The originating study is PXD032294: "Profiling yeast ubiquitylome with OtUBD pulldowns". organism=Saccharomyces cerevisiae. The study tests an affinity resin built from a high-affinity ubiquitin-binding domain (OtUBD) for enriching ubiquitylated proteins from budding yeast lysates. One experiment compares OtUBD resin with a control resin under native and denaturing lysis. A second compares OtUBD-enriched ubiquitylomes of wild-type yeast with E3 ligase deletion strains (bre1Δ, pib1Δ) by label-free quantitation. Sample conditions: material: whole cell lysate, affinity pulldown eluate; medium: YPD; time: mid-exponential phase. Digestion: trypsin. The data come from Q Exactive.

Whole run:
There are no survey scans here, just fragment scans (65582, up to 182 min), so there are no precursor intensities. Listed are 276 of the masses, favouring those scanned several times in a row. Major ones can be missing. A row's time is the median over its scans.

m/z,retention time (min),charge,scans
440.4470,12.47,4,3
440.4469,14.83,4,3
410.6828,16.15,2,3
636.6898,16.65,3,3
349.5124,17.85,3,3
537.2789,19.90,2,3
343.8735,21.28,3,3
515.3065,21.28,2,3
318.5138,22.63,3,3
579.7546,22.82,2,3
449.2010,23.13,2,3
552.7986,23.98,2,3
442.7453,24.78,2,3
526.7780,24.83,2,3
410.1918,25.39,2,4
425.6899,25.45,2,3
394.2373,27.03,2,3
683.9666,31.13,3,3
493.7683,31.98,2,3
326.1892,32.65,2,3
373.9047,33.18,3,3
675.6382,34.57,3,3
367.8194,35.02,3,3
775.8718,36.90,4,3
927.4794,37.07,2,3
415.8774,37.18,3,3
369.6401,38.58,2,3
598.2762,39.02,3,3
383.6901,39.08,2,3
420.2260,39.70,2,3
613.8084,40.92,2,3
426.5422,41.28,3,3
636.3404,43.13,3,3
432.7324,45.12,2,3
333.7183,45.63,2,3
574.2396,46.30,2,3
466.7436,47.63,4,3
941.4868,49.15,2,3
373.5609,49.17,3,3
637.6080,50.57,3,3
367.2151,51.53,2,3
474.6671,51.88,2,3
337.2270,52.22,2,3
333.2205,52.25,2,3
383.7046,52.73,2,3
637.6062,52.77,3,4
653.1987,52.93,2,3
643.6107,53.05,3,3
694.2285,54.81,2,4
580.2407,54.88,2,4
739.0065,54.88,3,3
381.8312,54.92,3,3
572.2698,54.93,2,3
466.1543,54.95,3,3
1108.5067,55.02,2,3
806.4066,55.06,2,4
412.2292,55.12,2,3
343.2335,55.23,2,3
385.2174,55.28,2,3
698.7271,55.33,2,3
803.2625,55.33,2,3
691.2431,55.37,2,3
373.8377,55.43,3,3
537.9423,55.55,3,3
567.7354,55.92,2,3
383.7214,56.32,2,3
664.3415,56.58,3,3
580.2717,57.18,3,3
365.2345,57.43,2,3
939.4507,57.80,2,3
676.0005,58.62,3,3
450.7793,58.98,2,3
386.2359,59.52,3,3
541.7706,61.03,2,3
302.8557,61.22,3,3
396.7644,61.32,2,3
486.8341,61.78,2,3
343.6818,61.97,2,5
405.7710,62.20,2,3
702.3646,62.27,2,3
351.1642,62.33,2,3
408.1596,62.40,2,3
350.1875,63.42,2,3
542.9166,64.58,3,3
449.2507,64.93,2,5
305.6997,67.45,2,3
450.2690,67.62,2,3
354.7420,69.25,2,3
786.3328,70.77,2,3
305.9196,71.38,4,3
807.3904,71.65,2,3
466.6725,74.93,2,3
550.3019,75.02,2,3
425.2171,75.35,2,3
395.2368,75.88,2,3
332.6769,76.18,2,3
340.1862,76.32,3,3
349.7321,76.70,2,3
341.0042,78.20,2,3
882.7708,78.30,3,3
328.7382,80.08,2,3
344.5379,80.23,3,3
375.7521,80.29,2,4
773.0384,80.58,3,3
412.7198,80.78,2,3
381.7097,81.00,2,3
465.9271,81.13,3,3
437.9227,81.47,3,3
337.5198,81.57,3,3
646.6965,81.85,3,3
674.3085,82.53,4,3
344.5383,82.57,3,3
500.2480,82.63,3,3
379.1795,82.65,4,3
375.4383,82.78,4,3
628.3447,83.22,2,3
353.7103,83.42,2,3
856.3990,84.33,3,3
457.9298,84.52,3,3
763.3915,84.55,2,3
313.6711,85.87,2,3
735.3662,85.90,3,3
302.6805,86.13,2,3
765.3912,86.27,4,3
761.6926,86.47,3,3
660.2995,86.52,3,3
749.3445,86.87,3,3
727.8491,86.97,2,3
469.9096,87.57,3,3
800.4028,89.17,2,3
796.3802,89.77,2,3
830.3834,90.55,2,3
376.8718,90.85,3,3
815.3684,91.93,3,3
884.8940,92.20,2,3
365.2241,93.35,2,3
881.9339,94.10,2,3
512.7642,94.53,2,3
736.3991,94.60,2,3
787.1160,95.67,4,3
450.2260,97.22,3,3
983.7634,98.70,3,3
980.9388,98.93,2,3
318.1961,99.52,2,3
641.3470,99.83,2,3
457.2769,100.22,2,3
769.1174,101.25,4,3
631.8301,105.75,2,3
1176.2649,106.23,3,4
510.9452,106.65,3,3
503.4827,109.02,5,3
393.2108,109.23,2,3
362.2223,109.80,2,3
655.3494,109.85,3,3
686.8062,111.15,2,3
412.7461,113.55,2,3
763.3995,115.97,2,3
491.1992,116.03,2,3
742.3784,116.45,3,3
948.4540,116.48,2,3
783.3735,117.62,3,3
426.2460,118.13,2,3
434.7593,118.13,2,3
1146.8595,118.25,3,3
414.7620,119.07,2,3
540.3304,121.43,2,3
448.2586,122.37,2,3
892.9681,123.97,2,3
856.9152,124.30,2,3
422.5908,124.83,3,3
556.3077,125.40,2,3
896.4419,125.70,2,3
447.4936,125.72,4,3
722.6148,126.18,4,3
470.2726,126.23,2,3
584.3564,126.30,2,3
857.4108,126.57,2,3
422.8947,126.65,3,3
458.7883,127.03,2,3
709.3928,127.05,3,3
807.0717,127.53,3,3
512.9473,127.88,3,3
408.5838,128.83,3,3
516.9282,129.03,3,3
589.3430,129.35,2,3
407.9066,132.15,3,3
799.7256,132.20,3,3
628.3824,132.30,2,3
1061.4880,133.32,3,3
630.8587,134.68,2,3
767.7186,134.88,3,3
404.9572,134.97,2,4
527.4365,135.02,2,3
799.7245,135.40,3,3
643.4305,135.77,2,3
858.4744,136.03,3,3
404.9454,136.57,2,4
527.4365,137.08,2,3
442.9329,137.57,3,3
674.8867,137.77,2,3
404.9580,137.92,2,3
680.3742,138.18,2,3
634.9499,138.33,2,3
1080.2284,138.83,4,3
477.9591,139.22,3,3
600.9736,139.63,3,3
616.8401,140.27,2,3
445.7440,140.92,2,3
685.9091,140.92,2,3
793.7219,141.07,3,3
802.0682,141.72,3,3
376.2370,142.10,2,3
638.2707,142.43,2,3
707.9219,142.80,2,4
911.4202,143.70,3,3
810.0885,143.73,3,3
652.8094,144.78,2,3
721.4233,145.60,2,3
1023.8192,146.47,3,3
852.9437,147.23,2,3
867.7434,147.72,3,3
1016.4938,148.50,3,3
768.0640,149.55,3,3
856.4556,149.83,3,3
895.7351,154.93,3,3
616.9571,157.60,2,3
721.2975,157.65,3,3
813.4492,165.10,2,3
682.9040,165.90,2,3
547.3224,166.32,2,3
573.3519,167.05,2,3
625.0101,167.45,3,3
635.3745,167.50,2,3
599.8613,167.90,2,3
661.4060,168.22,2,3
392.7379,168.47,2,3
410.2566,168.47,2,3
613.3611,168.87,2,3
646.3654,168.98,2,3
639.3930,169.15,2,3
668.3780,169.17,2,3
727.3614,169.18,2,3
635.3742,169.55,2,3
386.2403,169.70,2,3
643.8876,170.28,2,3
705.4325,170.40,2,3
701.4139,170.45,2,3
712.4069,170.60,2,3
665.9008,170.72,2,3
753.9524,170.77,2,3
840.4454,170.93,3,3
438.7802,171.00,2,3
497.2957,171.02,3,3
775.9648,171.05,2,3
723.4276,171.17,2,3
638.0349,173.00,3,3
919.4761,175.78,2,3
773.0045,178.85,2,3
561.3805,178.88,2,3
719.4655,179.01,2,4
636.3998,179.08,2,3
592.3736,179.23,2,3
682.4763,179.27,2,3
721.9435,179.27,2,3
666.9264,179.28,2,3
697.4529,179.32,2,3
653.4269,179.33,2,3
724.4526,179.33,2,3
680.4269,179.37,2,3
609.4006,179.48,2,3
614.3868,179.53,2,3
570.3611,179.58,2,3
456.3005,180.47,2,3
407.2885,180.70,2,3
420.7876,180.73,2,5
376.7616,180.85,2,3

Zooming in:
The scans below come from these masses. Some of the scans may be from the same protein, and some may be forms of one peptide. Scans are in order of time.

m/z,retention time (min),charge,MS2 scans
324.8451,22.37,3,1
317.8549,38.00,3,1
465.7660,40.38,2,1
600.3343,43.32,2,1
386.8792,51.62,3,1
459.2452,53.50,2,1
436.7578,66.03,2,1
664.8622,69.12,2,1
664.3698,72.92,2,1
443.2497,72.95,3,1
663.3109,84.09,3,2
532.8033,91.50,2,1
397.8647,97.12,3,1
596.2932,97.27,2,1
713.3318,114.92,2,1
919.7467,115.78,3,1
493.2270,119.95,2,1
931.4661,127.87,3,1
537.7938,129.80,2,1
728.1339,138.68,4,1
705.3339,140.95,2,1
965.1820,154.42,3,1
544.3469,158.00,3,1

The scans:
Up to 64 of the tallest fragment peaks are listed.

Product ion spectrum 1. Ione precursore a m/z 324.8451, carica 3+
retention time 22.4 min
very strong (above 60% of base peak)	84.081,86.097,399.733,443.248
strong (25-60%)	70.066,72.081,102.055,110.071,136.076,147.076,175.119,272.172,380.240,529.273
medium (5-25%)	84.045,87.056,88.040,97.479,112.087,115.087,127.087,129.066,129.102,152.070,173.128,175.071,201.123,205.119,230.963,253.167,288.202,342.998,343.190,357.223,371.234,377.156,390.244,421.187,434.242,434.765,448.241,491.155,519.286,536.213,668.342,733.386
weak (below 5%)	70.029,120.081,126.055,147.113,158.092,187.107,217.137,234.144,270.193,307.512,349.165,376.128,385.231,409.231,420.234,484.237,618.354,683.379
Potential peptides: {"SSLRPQER": 0.99}
Fragment matches:
| m/z | ion |
|---|---|
| 86.097 | immonium L/I |
| 399.733 | y6(2+) |
| 443.248 | y7(2+) |
| 175.119 | y1 |
| 529.273 | y4 |
| 70.066 | immonium P |
| 102.055 | immonium E |
| 147.076 | a2 |
| 84.045 | immonium E-H2O |
| 173.128 | SL-CO internal |
| 343.190 | y5(2+) |
| 175.071 | b2 |
| 201.123 | SL internal |
| 112.087 | immonium R-NH3 |
| 357.223 | SLR internal |
| 668.342 | y5-NH3 |
| 434.242 | y7-H2O(2+) |
| 270.193 | LR internal |
| 158.092 | y1-NH3 |

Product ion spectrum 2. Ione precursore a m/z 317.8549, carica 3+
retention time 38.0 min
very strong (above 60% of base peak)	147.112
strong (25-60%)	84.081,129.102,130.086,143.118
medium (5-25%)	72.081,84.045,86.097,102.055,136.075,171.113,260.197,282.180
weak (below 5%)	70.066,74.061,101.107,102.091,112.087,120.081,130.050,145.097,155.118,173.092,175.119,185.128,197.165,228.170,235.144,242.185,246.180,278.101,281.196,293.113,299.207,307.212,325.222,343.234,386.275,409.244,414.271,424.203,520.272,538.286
Potential peptides: {"KITAEYVK": 0.99}
Fragment matches:
| m/z | ion |
|---|---|
| 147.112 | y1 |
| 129.102 | y1-H2O |
| 130.086 | y1-NH3 |
| 84.081 | immonium K-NH3 |
| 86.097 | immonium L/I |
| 72.081 | immonium V |
| 136.075 | immonium Y |
| 102.055 | immonium E |
| 84.045 | immonium E-H2O |
| 246.180 | y2 |
| 520.272 | y4-H2O |
| 409.244 | y3 |
| 74.061 | y1(2+) |
| 101.107 | a1 |
| 414.271 | b4 |
| 343.234 | b3 |
| 242.185 | b2 |
| 386.275 | a4 |
| 325.222 | b3-H2O |
| 145.097 | TA-CO internal |
| 538.286 | y4 |
| 173.092 | TA internal |
| 293.113 | EY internal |
| 228.170 | y2-H2O |

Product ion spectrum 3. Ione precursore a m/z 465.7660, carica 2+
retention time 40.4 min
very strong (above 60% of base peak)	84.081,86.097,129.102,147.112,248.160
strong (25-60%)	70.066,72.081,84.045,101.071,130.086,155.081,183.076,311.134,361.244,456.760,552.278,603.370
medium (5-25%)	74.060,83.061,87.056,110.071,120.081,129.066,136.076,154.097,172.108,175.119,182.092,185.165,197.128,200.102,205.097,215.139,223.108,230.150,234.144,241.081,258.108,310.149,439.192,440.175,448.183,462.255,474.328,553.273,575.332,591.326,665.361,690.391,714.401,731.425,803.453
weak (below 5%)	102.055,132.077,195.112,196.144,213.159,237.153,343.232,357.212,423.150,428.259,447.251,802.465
Potential peptides: {"QAQEILTK": 0.99}
Fragment matches:
| m/z | ion |
|---|---|
| 86.097 | immonium L/I |
| 147.112 | y1 |
| 248.160 | y2 |
| 84.081 | immonium K-NH3 |
| 129.102 | y1-H2O |
| 456.760 | p-H2O(2+) |
| 361.244 | y3 |
| 101.071 | a1 |
| 84.045 | immonium E-H2O |
| 130.086 | y1-NH3 |
| 311.134 | b3-NH3 |
| 552.278 | b5-H2O |
| 183.076 | b2-NH3 |
| 603.370 | y5 |
| 439.192 | b4-H2O |
| 474.328 | y4 |
| 440.175 | b4-NH3 |
| 714.401 | y6-NH3 |
| 665.361 | b6-H2O |
| 200.102 | b2 |
| 74.060 | immonium T |
| 172.108 | a2 |
| 182.092 | b2-H2O |
| 258.108 | QE internal |
| 731.425 | y6 |
| 230.150 | y2-H2O |
| 197.128 | LT-H2O internal |
| 215.139 | LT internal |
| 310.149 | b3-H2O |
| 802.465 | y7 |
| 102.055 | immonium E |
| 357.212 | y6-H2O(2+) |
| 343.232 | y3-H2O |

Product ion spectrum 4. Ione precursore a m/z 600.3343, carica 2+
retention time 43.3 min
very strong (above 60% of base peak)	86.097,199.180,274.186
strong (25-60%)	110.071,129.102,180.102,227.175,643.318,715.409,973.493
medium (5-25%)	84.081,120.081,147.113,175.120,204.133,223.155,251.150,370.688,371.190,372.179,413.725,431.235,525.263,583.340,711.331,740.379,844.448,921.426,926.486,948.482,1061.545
Potential peptides: {"IIEEPTKDVR": 0.99}
Fragment matches:
| m/z | ion |
|---|---|
| 86.097 | immonium L/I |
| 274.186 | y2 |
| 199.180 | a2 |
| 973.493 | y8 |
| 715.409 | y6 |
| 227.175 | b2 |
| 175.120 | y1 |
| 926.486 | b8 |
| 84.081 | immonium K-NH3 |
| 844.448 | y7 |
| 413.725 | y7-H2O(2+) |
| 372.179 | IEE internal |

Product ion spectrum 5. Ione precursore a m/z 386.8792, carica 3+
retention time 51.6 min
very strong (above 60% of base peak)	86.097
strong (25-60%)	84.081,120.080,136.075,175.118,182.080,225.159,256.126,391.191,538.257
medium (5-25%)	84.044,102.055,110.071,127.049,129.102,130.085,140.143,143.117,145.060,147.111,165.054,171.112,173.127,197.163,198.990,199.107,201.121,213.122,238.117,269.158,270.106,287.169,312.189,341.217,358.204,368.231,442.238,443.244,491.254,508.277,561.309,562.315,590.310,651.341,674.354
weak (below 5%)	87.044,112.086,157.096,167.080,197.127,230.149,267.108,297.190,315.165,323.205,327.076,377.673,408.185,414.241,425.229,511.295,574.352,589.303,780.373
Potential peptides: {"KLHEIFSER": 0.90}
Fragment matches:
| m/z | ion |
|---|---|
| 86.097 | immonium L/I |
| 120.080 | immonium F |
| 84.081 | immonium K-NH3 |
| 175.118 | y1 |
| 538.257 | y4 |
| 225.159 | b2-NH3 |
| 391.191 | y3 |
| 102.055 | immonium E |
| 110.071 | immonium H |
| 84.044 | immonium E-H2O |
| 491.254 | b4-NH3 |
| 651.341 | y5 |
| 112.086 | immonium R-NH3 |

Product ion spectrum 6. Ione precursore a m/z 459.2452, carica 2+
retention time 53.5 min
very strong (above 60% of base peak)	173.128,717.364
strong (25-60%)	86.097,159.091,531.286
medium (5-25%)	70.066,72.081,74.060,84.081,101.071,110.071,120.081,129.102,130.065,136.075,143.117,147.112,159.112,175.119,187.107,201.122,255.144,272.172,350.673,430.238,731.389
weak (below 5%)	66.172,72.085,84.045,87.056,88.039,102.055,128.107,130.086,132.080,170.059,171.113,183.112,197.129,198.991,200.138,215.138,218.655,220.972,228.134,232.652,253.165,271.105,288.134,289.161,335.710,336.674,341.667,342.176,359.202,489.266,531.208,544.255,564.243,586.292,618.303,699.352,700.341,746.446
Potential peptides: {"TVWTASPR": 0.99}
Fragment matches:
| m/z | ion |
|---|---|
| 173.128 | a2 |
| 717.364 | y6 |
| 531.286 | y5 |
| 159.091 | immonium W |
| 430.238 | y4 |
| 201.122 | b2 |
| 72.081 | immonium V |
| 70.066 | immonium P |
| 350.673 | y6-NH3(2+) |
| 255.144 | y2-NH3 |
| 175.119 | y1 |
| 74.060 | a1 |
| 272.172 | y2 |
| 359.202 | y3 |
| 699.352 | y6-H2O |
| 342.176 | y3-NH3 |
| 288.134 | WT internal |
| 700.341 | y6-NH3 |
| 183.112 | b2-H2O |

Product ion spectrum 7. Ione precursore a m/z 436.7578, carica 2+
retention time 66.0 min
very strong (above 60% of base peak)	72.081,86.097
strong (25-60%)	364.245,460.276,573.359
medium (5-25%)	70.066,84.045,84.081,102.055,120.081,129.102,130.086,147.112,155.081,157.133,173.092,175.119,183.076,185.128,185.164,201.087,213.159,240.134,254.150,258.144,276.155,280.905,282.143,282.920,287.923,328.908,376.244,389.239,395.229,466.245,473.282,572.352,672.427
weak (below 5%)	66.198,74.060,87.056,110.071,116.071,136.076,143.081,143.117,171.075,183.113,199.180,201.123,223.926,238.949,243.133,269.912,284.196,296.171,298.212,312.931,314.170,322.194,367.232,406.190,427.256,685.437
Potential peptides: {"EAVLAIEK": 0.99}
Fragment matches:
| m/z | ion |
|---|---|
| 86.097 | immonium L/I |
| 72.081 | immonium V |
| 460.276 | y4 |
| 573.359 | y5 |
| 276.155 | y2 |
| 258.144 | y2-H2O |
| 147.112 | y1 |
| 389.239 | y3 |
| 173.092 | a2 |
| 129.102 | y1-H2O |
| 84.081 | immonium K-NH3 |
| 185.128 | LA internal |
| 185.164 | VL-CO internal |
| 201.087 | b2 |
| 183.076 | b2-H2O |
| 672.427 | y6 |
| 130.086 | y1-NH3 |
| 84.045 | immonium E-H2O |
| 395.229 | b4-H2O |
| 157.133 | LA-CO internal |
| 213.159 | VL internal |
| 102.055 | a1 |
| 282.143 | b3-H2O |
| 284.196 | AVL internal |
| 243.133 | IE internal |
| 427.256 | LAIE internal |
| 298.212 | LAI internal |
| 314.170 | AIE internal |

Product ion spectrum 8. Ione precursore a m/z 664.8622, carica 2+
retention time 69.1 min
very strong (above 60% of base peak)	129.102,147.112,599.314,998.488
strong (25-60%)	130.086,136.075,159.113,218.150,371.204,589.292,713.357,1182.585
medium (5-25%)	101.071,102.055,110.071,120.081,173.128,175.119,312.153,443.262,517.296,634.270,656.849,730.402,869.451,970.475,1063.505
Potential peptides: {"RVDLN[Deamidated]NVGEIAK": 0.98}
Fragment matches:
| m/z | ion |
|---|---|
| 998.488 | b9 |
| 129.102 | y1-H2O |
| 147.112 | y1 |
| 599.314 | b5 |
| 218.150 | y2 |
| 371.204 | b3 |
| 713.357 | b6 |
| 130.086 | y1-NH3 |
| 102.055 | immonium E |
| 730.402 | y7 |
| 869.451 | b8 |
| 517.296 | y5 |

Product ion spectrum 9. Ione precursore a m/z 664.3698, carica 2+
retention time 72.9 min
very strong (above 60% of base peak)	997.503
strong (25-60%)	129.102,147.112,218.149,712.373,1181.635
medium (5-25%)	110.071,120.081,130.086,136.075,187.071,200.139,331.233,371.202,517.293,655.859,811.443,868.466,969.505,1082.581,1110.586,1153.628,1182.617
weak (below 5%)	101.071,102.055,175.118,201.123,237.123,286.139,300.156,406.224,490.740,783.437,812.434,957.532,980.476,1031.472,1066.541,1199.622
Against scan 8, this peptide measures about 0.98 Da lighter. Shared peaks include scan 8's b3, y1, y2 and y5. Moved by the same mass: scan 8's b6 to 712.373, b8 to 868.466, b9 to 997.503.
Potential peptides: {"RVDLNNVGEIAK": 0.99}
Fragment matches:
| m/z | ion |
|---|---|
| 997.503 | b9 |
| 218.149 | y2 |
| 147.112 | y1 |
| 129.102 | y1-H2O |
| 712.373 | b6 |
| 1181.635 | b11 |
| 1110.586 | b10 |
| 130.086 | y1-NH3 |
| 331.233 | y3 |
| 811.443 | b7 |
| 868.466 | b8 |
| 371.202 | b3 |
| 969.505 | a9 |
| 517.293 | y5 |
| 655.859 | p-NH3(2+) |
| 1153.628 | y11-H2O |
| 187.071 | GE internal |
| 200.139 | y2-H2O |
| 980.476 | b9-NH3 |
| 102.055 | immonium E |
| 957.532 | y9 |
| 406.224 | b7(2+) |
| 490.740 | b9-NH3(2+) |
| 300.156 | GEI internal |
| 286.139 | VGE internal |
| 201.123 | y2-NH3 |

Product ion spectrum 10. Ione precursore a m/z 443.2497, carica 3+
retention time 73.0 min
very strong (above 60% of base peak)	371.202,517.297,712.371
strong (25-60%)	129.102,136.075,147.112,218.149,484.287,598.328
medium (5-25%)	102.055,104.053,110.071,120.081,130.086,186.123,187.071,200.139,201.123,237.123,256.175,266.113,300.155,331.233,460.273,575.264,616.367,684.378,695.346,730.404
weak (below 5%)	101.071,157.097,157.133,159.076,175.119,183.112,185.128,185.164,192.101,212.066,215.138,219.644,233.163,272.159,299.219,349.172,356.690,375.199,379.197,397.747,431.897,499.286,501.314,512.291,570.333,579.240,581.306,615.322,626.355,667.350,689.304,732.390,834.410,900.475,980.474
Same neutral mass as scan 9, at another charge and at about the same time. Recurring here: that scan's b3, b6, y1, y2, y3 and y5.
Potential peptides: {"RVDLNNVGEIAK": 0.99}
Fragment matches:
| m/z | ion |
|---|---|
| 517.297 | y5 |
| 712.371 | b6 |
| 371.202 | b3 |
| 129.102 | y1-H2O |
| 598.328 | b5 |
| 218.149 | y2 |
| 484.287 | b4 |
| 147.112 | y1 |
| 695.346 | b6-NH3 |
| 331.233 | y3 |
| 300.155 | GEI internal |
| 120.081 | b2-NH3(2+) |
| 684.378 | a6 |
| 130.086 | y1-NH3 |
| 187.071 | GE internal |
| 616.367 | y6 |
| 256.175 | b2 |
| 201.123 | y2-NH3 |
| 460.273 | y4 |
| 200.139 | y2-H2O |
| 730.404 | y7 |
| 102.055 | immonium E |
| 157.097 | VG internal |
| 570.333 | a5 |
| 581.306 | b5-NH3 |
| 185.128 | IA internal |
| 356.690 | b6(2+) |
| 159.076 | GE-CO internal |
| 499.286 | y5-H2O |
| 157.133 | IA-CO internal |
| 980.474 | b9-NH3 |

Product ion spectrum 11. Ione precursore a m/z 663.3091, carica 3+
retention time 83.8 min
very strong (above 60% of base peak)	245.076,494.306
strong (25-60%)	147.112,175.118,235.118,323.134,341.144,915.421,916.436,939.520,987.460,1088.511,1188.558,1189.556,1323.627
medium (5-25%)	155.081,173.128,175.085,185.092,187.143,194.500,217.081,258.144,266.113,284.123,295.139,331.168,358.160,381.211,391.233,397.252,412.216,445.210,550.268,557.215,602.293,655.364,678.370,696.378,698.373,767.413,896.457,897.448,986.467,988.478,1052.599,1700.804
Potential peptides: none found

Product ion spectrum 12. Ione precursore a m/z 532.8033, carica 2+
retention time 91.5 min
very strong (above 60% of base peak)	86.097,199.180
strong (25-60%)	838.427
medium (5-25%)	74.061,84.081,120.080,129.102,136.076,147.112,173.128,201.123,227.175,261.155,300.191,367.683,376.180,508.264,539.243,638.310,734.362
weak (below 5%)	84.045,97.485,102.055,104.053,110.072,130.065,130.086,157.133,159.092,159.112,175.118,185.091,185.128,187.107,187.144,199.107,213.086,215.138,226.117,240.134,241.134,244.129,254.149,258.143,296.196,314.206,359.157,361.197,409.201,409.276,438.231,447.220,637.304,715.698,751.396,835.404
Potential peptides: {"LISLVYDNK": 0.99}
Fragment matches:
| m/z | ion |
|---|---|
| 86.097 | immonium L/I |
| 199.180 | a2 |
| 838.427 | y7 |
| 261.155 | y2 |
| 539.243 | y4 |
| 734.362 | y6-NH3 |
| 638.310 | y5 |
| 201.123 | IS internal |
| 227.175 | b2 |
| 129.102 | y1-H2O |
| 173.128 | IS-CO internal |
| 136.076 | immonium Y |
| 300.191 | SLV internal |
| 376.180 | y3 |
| 147.112 | y1 |
| 84.081 | immonium K-NH3 |
| 296.196 | b3-H2O |
| 314.206 | b3 |
| 751.396 | y6 |
| 130.086 | y1-NH3 |
| 244.129 | y2-NH3 |
| 409.276 | b4-H2O |
| 359.157 | y3-NH3 |

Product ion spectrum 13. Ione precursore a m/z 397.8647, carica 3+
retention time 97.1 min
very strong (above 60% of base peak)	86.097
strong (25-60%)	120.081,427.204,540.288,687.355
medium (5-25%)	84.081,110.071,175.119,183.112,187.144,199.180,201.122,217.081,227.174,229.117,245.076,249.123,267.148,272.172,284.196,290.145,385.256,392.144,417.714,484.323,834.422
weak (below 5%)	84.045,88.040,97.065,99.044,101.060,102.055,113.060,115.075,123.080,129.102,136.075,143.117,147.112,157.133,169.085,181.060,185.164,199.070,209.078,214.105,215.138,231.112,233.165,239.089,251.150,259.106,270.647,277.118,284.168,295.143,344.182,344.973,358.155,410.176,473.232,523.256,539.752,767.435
Potential peptides: {"LDEFFLHDR": 0.99}
Fragment matches:
| m/z | ion |
|---|---|
| 86.097 | immonium L/I |
| 120.081 | immonium F |
| 540.288 | y4 |
| 687.355 | y5 |
| 427.204 | y3 |
| 245.076 | DE internal |
| 175.119 | y1 |
| 217.081 | DE-CO internal |
| 834.422 | y6 |
| 201.122 | a2 |
| 290.145 | y2 |
| 229.117 | b2 |
| 392.144 | DEF internal |
| 267.148 | FF-CO internal |
| 249.123 | EF-CO internal |
| 110.071 | immonium H |
| 417.714 | y6(2+) |
| 102.055 | immonium E |
| 344.182 | y5(2+) |
| 295.143 | FF internal |
| 473.232 | y7-H2O(2+) |
| 214.105 | y3(2+) |
| 277.118 | EF internal |
| 410.176 | y3-NH3 |
| 523.256 | y4-NH3 |
| 270.647 | y4(2+) |
| 251.150 | LH internal |
| 539.752 | y8(2+) |
| 84.045 | immonium E-H2O |
| 88.040 | immonium D |
| 358.155 | b3 |
| 259.106 | EF-H2O internal |

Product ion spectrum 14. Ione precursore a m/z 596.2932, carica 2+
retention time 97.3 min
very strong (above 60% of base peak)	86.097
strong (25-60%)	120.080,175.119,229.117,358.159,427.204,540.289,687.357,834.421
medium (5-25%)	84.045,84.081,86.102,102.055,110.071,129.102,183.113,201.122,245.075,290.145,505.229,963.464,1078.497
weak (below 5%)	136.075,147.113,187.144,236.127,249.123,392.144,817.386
The same neutral mass as scan 13, at another charge and at about the same time. Shared peaks include that scan's b2, b3, y1, y2, y3, y4, y5 and y6.
Potential peptides: {"LDEFFLHDR": 0.99}
Fragment matches:
| m/z | ion |
|---|---|
| 86.097 | immonium L/I |
| 687.357 | y5 |
| 229.117 | b2 |
| 175.119 | y1 |
| 540.289 | y4 |
| 427.204 | y3 |
| 834.421 | y6 |
| 120.080 | immonium F |
| 358.159 | b3 |
| 1078.497 | y8 |
| 201.122 | a2 |
| 963.464 | y7 |
| 245.075 | DE internal |
| 110.071 | immonium H |
| 102.055 | immonium E |
| 290.145 | y2 |
| 505.229 | b4 |
| 84.045 | immonium E-H2O |
| 392.144 | DEF internal |

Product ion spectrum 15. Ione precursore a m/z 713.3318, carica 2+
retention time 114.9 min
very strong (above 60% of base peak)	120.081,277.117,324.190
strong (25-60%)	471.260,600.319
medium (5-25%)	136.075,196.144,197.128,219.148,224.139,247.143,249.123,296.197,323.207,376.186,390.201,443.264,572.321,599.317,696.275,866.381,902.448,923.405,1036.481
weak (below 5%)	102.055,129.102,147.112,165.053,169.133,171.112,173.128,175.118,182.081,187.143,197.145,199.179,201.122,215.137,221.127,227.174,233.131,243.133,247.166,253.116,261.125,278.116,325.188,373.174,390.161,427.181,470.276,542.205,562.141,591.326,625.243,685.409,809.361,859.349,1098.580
Potential peptides: {"LEM[Oxidation]LGGLAAC[Methylthio]TER": 0.90}
Fragment matches:
| m/z | ion |
|---|---|
| 923.405 | y9 |
| 866.381 | y8 |
| 1036.481 | y10 |
| 696.275 | y6 |
| 243.133 | b2 |
| 175.118 | y1 |
| 215.137 | a2 |
| 625.243 | y5 |
| 390.161 | b3 |
| 102.055 | immonium E |
| 809.361 | y7 |

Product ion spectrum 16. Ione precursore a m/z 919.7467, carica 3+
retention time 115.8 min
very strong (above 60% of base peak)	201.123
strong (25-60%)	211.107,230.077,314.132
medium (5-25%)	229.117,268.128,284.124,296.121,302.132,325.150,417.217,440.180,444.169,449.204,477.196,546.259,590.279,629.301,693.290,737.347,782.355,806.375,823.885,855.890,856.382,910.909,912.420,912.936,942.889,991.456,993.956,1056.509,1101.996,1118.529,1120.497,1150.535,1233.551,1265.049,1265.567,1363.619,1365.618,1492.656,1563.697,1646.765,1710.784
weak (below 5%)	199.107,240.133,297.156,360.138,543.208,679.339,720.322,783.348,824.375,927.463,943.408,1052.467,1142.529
Potential peptides: {"EVGGDPTDYLFAEDKENALM[Oxidation]EQNR": 0.99}
Fragment matches:
| m/z | ion |
|---|---|
| 201.123 | a2 |
| 230.077 | GGD internal |
| 211.107 | b2-H2O |
| 314.132 | DPT internal |
| 1150.535 | y19(2+) |
| 1265.567 | b12 |
| 1563.697 | y13 |
| 1118.529 | y19-CH4SO(2+) |
| 991.456 | y8 |
| 229.117 | b2 |
| 590.279 | PTDYL internal |
| 268.128 | b3-H2O |
| 477.196 | PTDY internal |
| 1363.619 | y11 |
| 1265.049 | y22(2+) |
| 325.150 | b4-H2O |
| 782.355 | y13(2+) |
| 1710.784 | y14 |
| 993.956 | y16(2+) |
| 440.180 | b5-H2O |
| 1646.765 | y14-CH4SO |
| 806.375 | y6 |
| 546.259 | y4 |
| 296.121 | DPT-H2O internal |
| 1120.497 | y9 |
| 629.301 | y5-CH4SO |
| 855.890 | y14(2+) |
| 417.217 | y3 |
| 1101.996 | y18(2+) |
| 693.290 | y5 |
| 1492.656 | y12 |
| 912.420 | y15(2+) |
| 823.885 | y14-CH4SO(2+) |
| 737.347 | PTDYLF internal |
| 927.463 | y8-CH4SO |
| 199.107 | PT internal |

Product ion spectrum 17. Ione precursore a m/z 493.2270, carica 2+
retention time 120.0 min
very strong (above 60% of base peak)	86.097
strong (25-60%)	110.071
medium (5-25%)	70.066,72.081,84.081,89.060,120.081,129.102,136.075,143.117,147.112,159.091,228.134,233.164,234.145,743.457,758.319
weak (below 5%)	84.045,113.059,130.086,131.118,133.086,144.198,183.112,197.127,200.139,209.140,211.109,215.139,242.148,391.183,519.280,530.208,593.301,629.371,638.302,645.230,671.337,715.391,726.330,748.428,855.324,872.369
Potential peptides: {"LNLDC[Methylthio]FSK": 0.99}
Fragment matches:
| m/z | ion |
|---|---|
| 86.097 | immonium L/I |
| 120.081 | immonium F |
| 129.102 | y1-H2O |
| 84.081 | immonium K-NH3 |
| 234.145 | y2 |
| 758.319 | y6 |
| 228.134 | b2 |
| 147.112 | y1 |
| 130.086 | y1-NH3 |
| 530.208 | y4 |
| 872.369 | y7 |
| 211.109 | b2-NH3 |
| 645.230 | y5 |
| 200.139 | a2 |

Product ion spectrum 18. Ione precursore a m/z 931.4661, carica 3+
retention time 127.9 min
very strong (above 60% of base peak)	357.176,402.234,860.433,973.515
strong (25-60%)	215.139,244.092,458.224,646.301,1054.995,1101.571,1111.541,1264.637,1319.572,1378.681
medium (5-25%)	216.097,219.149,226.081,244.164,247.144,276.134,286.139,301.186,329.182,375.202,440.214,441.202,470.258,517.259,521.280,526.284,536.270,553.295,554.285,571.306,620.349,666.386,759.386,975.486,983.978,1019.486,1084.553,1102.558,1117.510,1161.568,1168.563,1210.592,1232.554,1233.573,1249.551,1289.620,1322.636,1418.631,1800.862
Potential peptides: {"TLNELLAAEDTDKNYQITIEDTGPK": 0.99}
Fragment matches:
| m/z | ion |
|---|---|
| 860.433 | y8 |
| 402.234 | y4 |
| 973.515 | y9 |
| 357.176 | LNE internal |
| 244.092 | NE internal |
| 646.301 | y6 |
| 458.224 | b4 |
| 215.139 | b2 |
| 1054.995 | y19(2+) |
| 1264.637 | y11 |
| 1111.541 | y20(2+) |
| 1378.681 | y12 |
| 1101.571 | y10 |
| 301.186 | y3 |
| 517.259 | y5 |
| 553.295 | b5-H2O |
| 244.164 | y2 |
| 470.258 | LNEL internal |
| 329.182 | b3 |
| 1289.620 | y23(2+) |
| 759.386 | y7 |
| 571.306 | b5 |
| 1019.486 | y18(2+) |
| 1084.553 | y10-NH3 |
| 554.285 | b5-NH3 |
| 666.386 | b6-H2O |
| 440.214 | b4-H2O |
| 441.202 | b4-NH3 |
| 216.097 | NE-CO internal |
| 226.081 | NE-H2O internal |

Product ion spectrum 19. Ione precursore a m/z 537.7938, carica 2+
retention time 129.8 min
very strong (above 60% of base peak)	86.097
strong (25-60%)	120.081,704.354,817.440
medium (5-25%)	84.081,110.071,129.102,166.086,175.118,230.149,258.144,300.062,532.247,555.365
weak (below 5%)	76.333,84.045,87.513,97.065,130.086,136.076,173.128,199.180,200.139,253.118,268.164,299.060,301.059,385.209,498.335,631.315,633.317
Potential peptides: {"SGIIC[Methylthio]GPILR": 0.99}
Fragment matches:
| m/z | ion |
|---|---|
| 86.097 | immonium L/I |
| 704.354 | y6 |
| 817.440 | y7 |
| 258.144 | b3 |
| 555.365 | y5 |
| 175.118 | y1 |
| 230.149 | a3 |
| 498.335 | y4 |
| 268.164 | GPI internal |

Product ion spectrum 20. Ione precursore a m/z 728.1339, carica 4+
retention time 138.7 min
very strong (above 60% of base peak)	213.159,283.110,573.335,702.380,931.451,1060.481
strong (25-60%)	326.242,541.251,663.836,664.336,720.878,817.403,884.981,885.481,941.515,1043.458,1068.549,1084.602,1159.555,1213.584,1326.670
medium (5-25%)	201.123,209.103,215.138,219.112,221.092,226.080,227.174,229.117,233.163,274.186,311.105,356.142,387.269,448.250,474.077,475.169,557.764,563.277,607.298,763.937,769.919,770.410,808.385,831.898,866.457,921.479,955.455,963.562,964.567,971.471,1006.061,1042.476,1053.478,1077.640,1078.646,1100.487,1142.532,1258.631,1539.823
Potential peptides: {"LVIIENM[Oxidation]VRPEEVLVVENDEGEIVR": 0.90}
Fragment matches:
| m/z | ion |
|---|---|
| 573.335 | y5 |
| 213.159 | b2 |
| 931.451 | y8 |
| 1060.481 | y9 |
| 702.380 | y6 |
| 1084.602 | b9 |
| 1159.555 | y10 |
| 817.403 | y7 |
| 1043.458 | y9-NH3 |
| 326.242 | b3 |
| 387.269 | y3 |
| 769.919 | b13(2+) |
| 227.174 | II internal |
| 1142.532 | y10-NH3 |
| 356.142 | PEE internal |
| 274.186 | y2 |
| 229.117 | EV internal |
| 1258.631 | y11 |
| 1042.476 | y9-H2O |
| 201.123 | EV-CO internal |

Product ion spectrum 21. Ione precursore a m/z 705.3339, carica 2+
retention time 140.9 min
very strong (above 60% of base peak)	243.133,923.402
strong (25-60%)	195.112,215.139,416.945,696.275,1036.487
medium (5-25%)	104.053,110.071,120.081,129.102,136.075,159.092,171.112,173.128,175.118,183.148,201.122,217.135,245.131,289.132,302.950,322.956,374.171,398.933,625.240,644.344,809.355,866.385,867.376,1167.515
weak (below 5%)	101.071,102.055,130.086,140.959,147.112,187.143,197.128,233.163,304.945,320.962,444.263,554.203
Compared with scan 15, the neutral mass is about 16.00 Da lighter. Recurring here: scan 15's b2, y1, y5, y6, y7, y8, y9 and y10. Shifted by that mass: scan 15's b3 to 374.171.
Potential peptides: {"LEMLGGLAAC[Methylthio]TER": 0.99}
Fragment matches:
| m/z | ion |
|---|---|
| 923.402 | y9 |
| 243.133 | b2 |
| 1036.487 | y10 |
| 215.139 | a2 |
| 696.275 | y6 |
| 866.385 | y8 |
| 217.135 | ML-CO internal |
| 374.171 | b3 |
| 175.118 | y1 |
| 1167.515 | y11 |
| 809.355 | y7 |
| 625.240 | y5 |
| 245.131 | ML internal |
| 171.112 | LG internal |
| 104.053 | immonium M |
| 102.055 | immonium E |
| 554.203 | y4 |

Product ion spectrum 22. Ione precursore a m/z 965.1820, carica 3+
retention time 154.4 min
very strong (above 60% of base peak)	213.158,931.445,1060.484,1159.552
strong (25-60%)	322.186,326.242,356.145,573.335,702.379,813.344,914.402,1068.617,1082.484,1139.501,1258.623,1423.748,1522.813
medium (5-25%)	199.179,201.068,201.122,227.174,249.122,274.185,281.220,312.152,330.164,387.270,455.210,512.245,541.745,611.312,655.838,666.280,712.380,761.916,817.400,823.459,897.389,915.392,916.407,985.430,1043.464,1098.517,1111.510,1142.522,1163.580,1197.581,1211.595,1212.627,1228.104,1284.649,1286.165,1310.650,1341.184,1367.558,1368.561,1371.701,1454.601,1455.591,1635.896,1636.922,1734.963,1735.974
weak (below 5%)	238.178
Relative to scan 20, this peptide measures about 15.98 Da lighter. The peaks in common include scan 20's y3, y5, y6, y7, y8, y9, y10 and y11. Shifted by that mass, divided by the ion's charge: scan 20's b9 to 1068.617, b13(2+) to 761.916.
Potential peptides: {"LVIIENMVRPEEVLVVENDEGEIVR": 0.99}
Fragment matches:
| m/z | ion |
|---|---|
| 1159.552 | y10 |
| 213.158 | b2 |
| 1060.484 | y9 |
| 931.445 | y8 |
| 1068.617 | b9 |
| 1258.623 | y11 |
| 914.402 | y8-NH3 |
| 326.242 | b3 |
| 702.379 | y6 |
| 1522.813 | b13 |
| 356.145 | PEE internal |
| 573.335 | y5 |
| 1423.748 | b12 |
| 817.400 | y7 |
| 1635.896 | b14 |
| 1228.104 | y21(2+) |
| 455.210 | PEEV internal |
| 1341.184 | y23(2+) |
| 1043.464 | y9-NH3 |
| 1371.701 | y12 |
| 1284.649 | y22(2+) |
| 712.380 | b12(2+) |
| 387.270 | y3 |
| 1163.580 | y20(2+) |
| 199.179 | II-CO internal |
| 512.245 | RPEE internal |
| 1734.963 | b15 |
| 1142.522 | y10-NH3 |
| 227.174 | II internal |
| 761.916 | b13(2+) |
| 274.185 | y2 |

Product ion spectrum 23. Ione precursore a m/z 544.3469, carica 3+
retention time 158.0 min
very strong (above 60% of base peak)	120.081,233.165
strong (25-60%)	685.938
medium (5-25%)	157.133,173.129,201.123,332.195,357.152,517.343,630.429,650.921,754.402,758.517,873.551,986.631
Potential peptides: {"FIALSILDKLITRK": 0.99}
Fragment matches:
| m/z | ion |
|---|---|
| 120.081 | immonium F |
| 233.165 | a2 |
| 685.938 | y12(2+) |
| 630.429 | y5 |
| 873.551 | y7 |
| 986.631 | y8 |
| 758.517 | y6 |
| 332.195 | b3 |
| 173.129 | LS-CO internal |
| 517.343 | y4 |
| 201.123 | LS internal |

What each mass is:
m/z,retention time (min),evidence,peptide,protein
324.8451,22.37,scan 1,SSLRPQER,NTH1
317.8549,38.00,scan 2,KITAEYVK,NTH1
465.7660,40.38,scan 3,QAQEILTK,CRM1
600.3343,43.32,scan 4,IIEEPTKDVR,YGR266W
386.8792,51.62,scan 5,KLHEIFSER,YGR266W
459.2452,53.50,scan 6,TVWTASPR,NTH1
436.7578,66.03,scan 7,EAVLAIEK,GGA1
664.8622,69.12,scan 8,RVDLN[Deamidated]NVGEIAK,NTH1
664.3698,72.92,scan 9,RVDLNNVGEIAK,NTH1
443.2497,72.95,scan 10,RVDLNNVGEIAK,NTH1
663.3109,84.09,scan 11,unknown,-
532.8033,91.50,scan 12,LISLVYDNK,CRM1
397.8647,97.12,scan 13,LDEFFLHDR,NTH1
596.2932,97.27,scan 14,LDEFFLHDR,NTH1
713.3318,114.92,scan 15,LEM[Oxidation]LGGLAAC[Methylthio]TER,NTH1
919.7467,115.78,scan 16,EVGGDPTDYLFAEDKENALM[Oxidation]EQNR,CRM1
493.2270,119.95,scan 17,LNLDC[Methylthio]FSK,ANR2
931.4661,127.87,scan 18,TLNELLAAEDTDKNYQITIEDTGPK,NTH1
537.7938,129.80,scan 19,SGIIC[Methylthio]GPILR,YGR266W
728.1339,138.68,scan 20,LVIIENM[Oxidation]VRPEEVLVVENDEGEIVR,CRM1
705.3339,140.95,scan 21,LEMLGGLAAC[Methylthio]TER,NTH1
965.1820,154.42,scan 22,LVIIENMVRPEEVLVVENDEGEIVR,CRM1
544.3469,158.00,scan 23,FIALSILDKLITRK,CRM1

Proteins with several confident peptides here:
- Scans 1, 2, 6, 8, 9, 10, 13, 14, 15, 18 and 21: 7 peptides of Cytosolic neutral trehalase (NTH1, P32356). These scans cover residues 105-129, 200-211, 258-265, 397-404, 462-470, 598-610 and 739-746 of its 751 residues.
- Scans 3, 12, 16, 20, 22 and 23: 5 peptides of Exportin-1 (CRM1, P30822). These scans cover residues 33-40, 65-78, 429-453, 962-970 and 1041-1064 of its 1084 residues.
- Scans 4, 5 and 19: 3 peptides of Uncharacterized protein YGR266W (YGR266W, P53326). These scans cover residues 35-44, 373-381 and 525-534 of its 701 residues.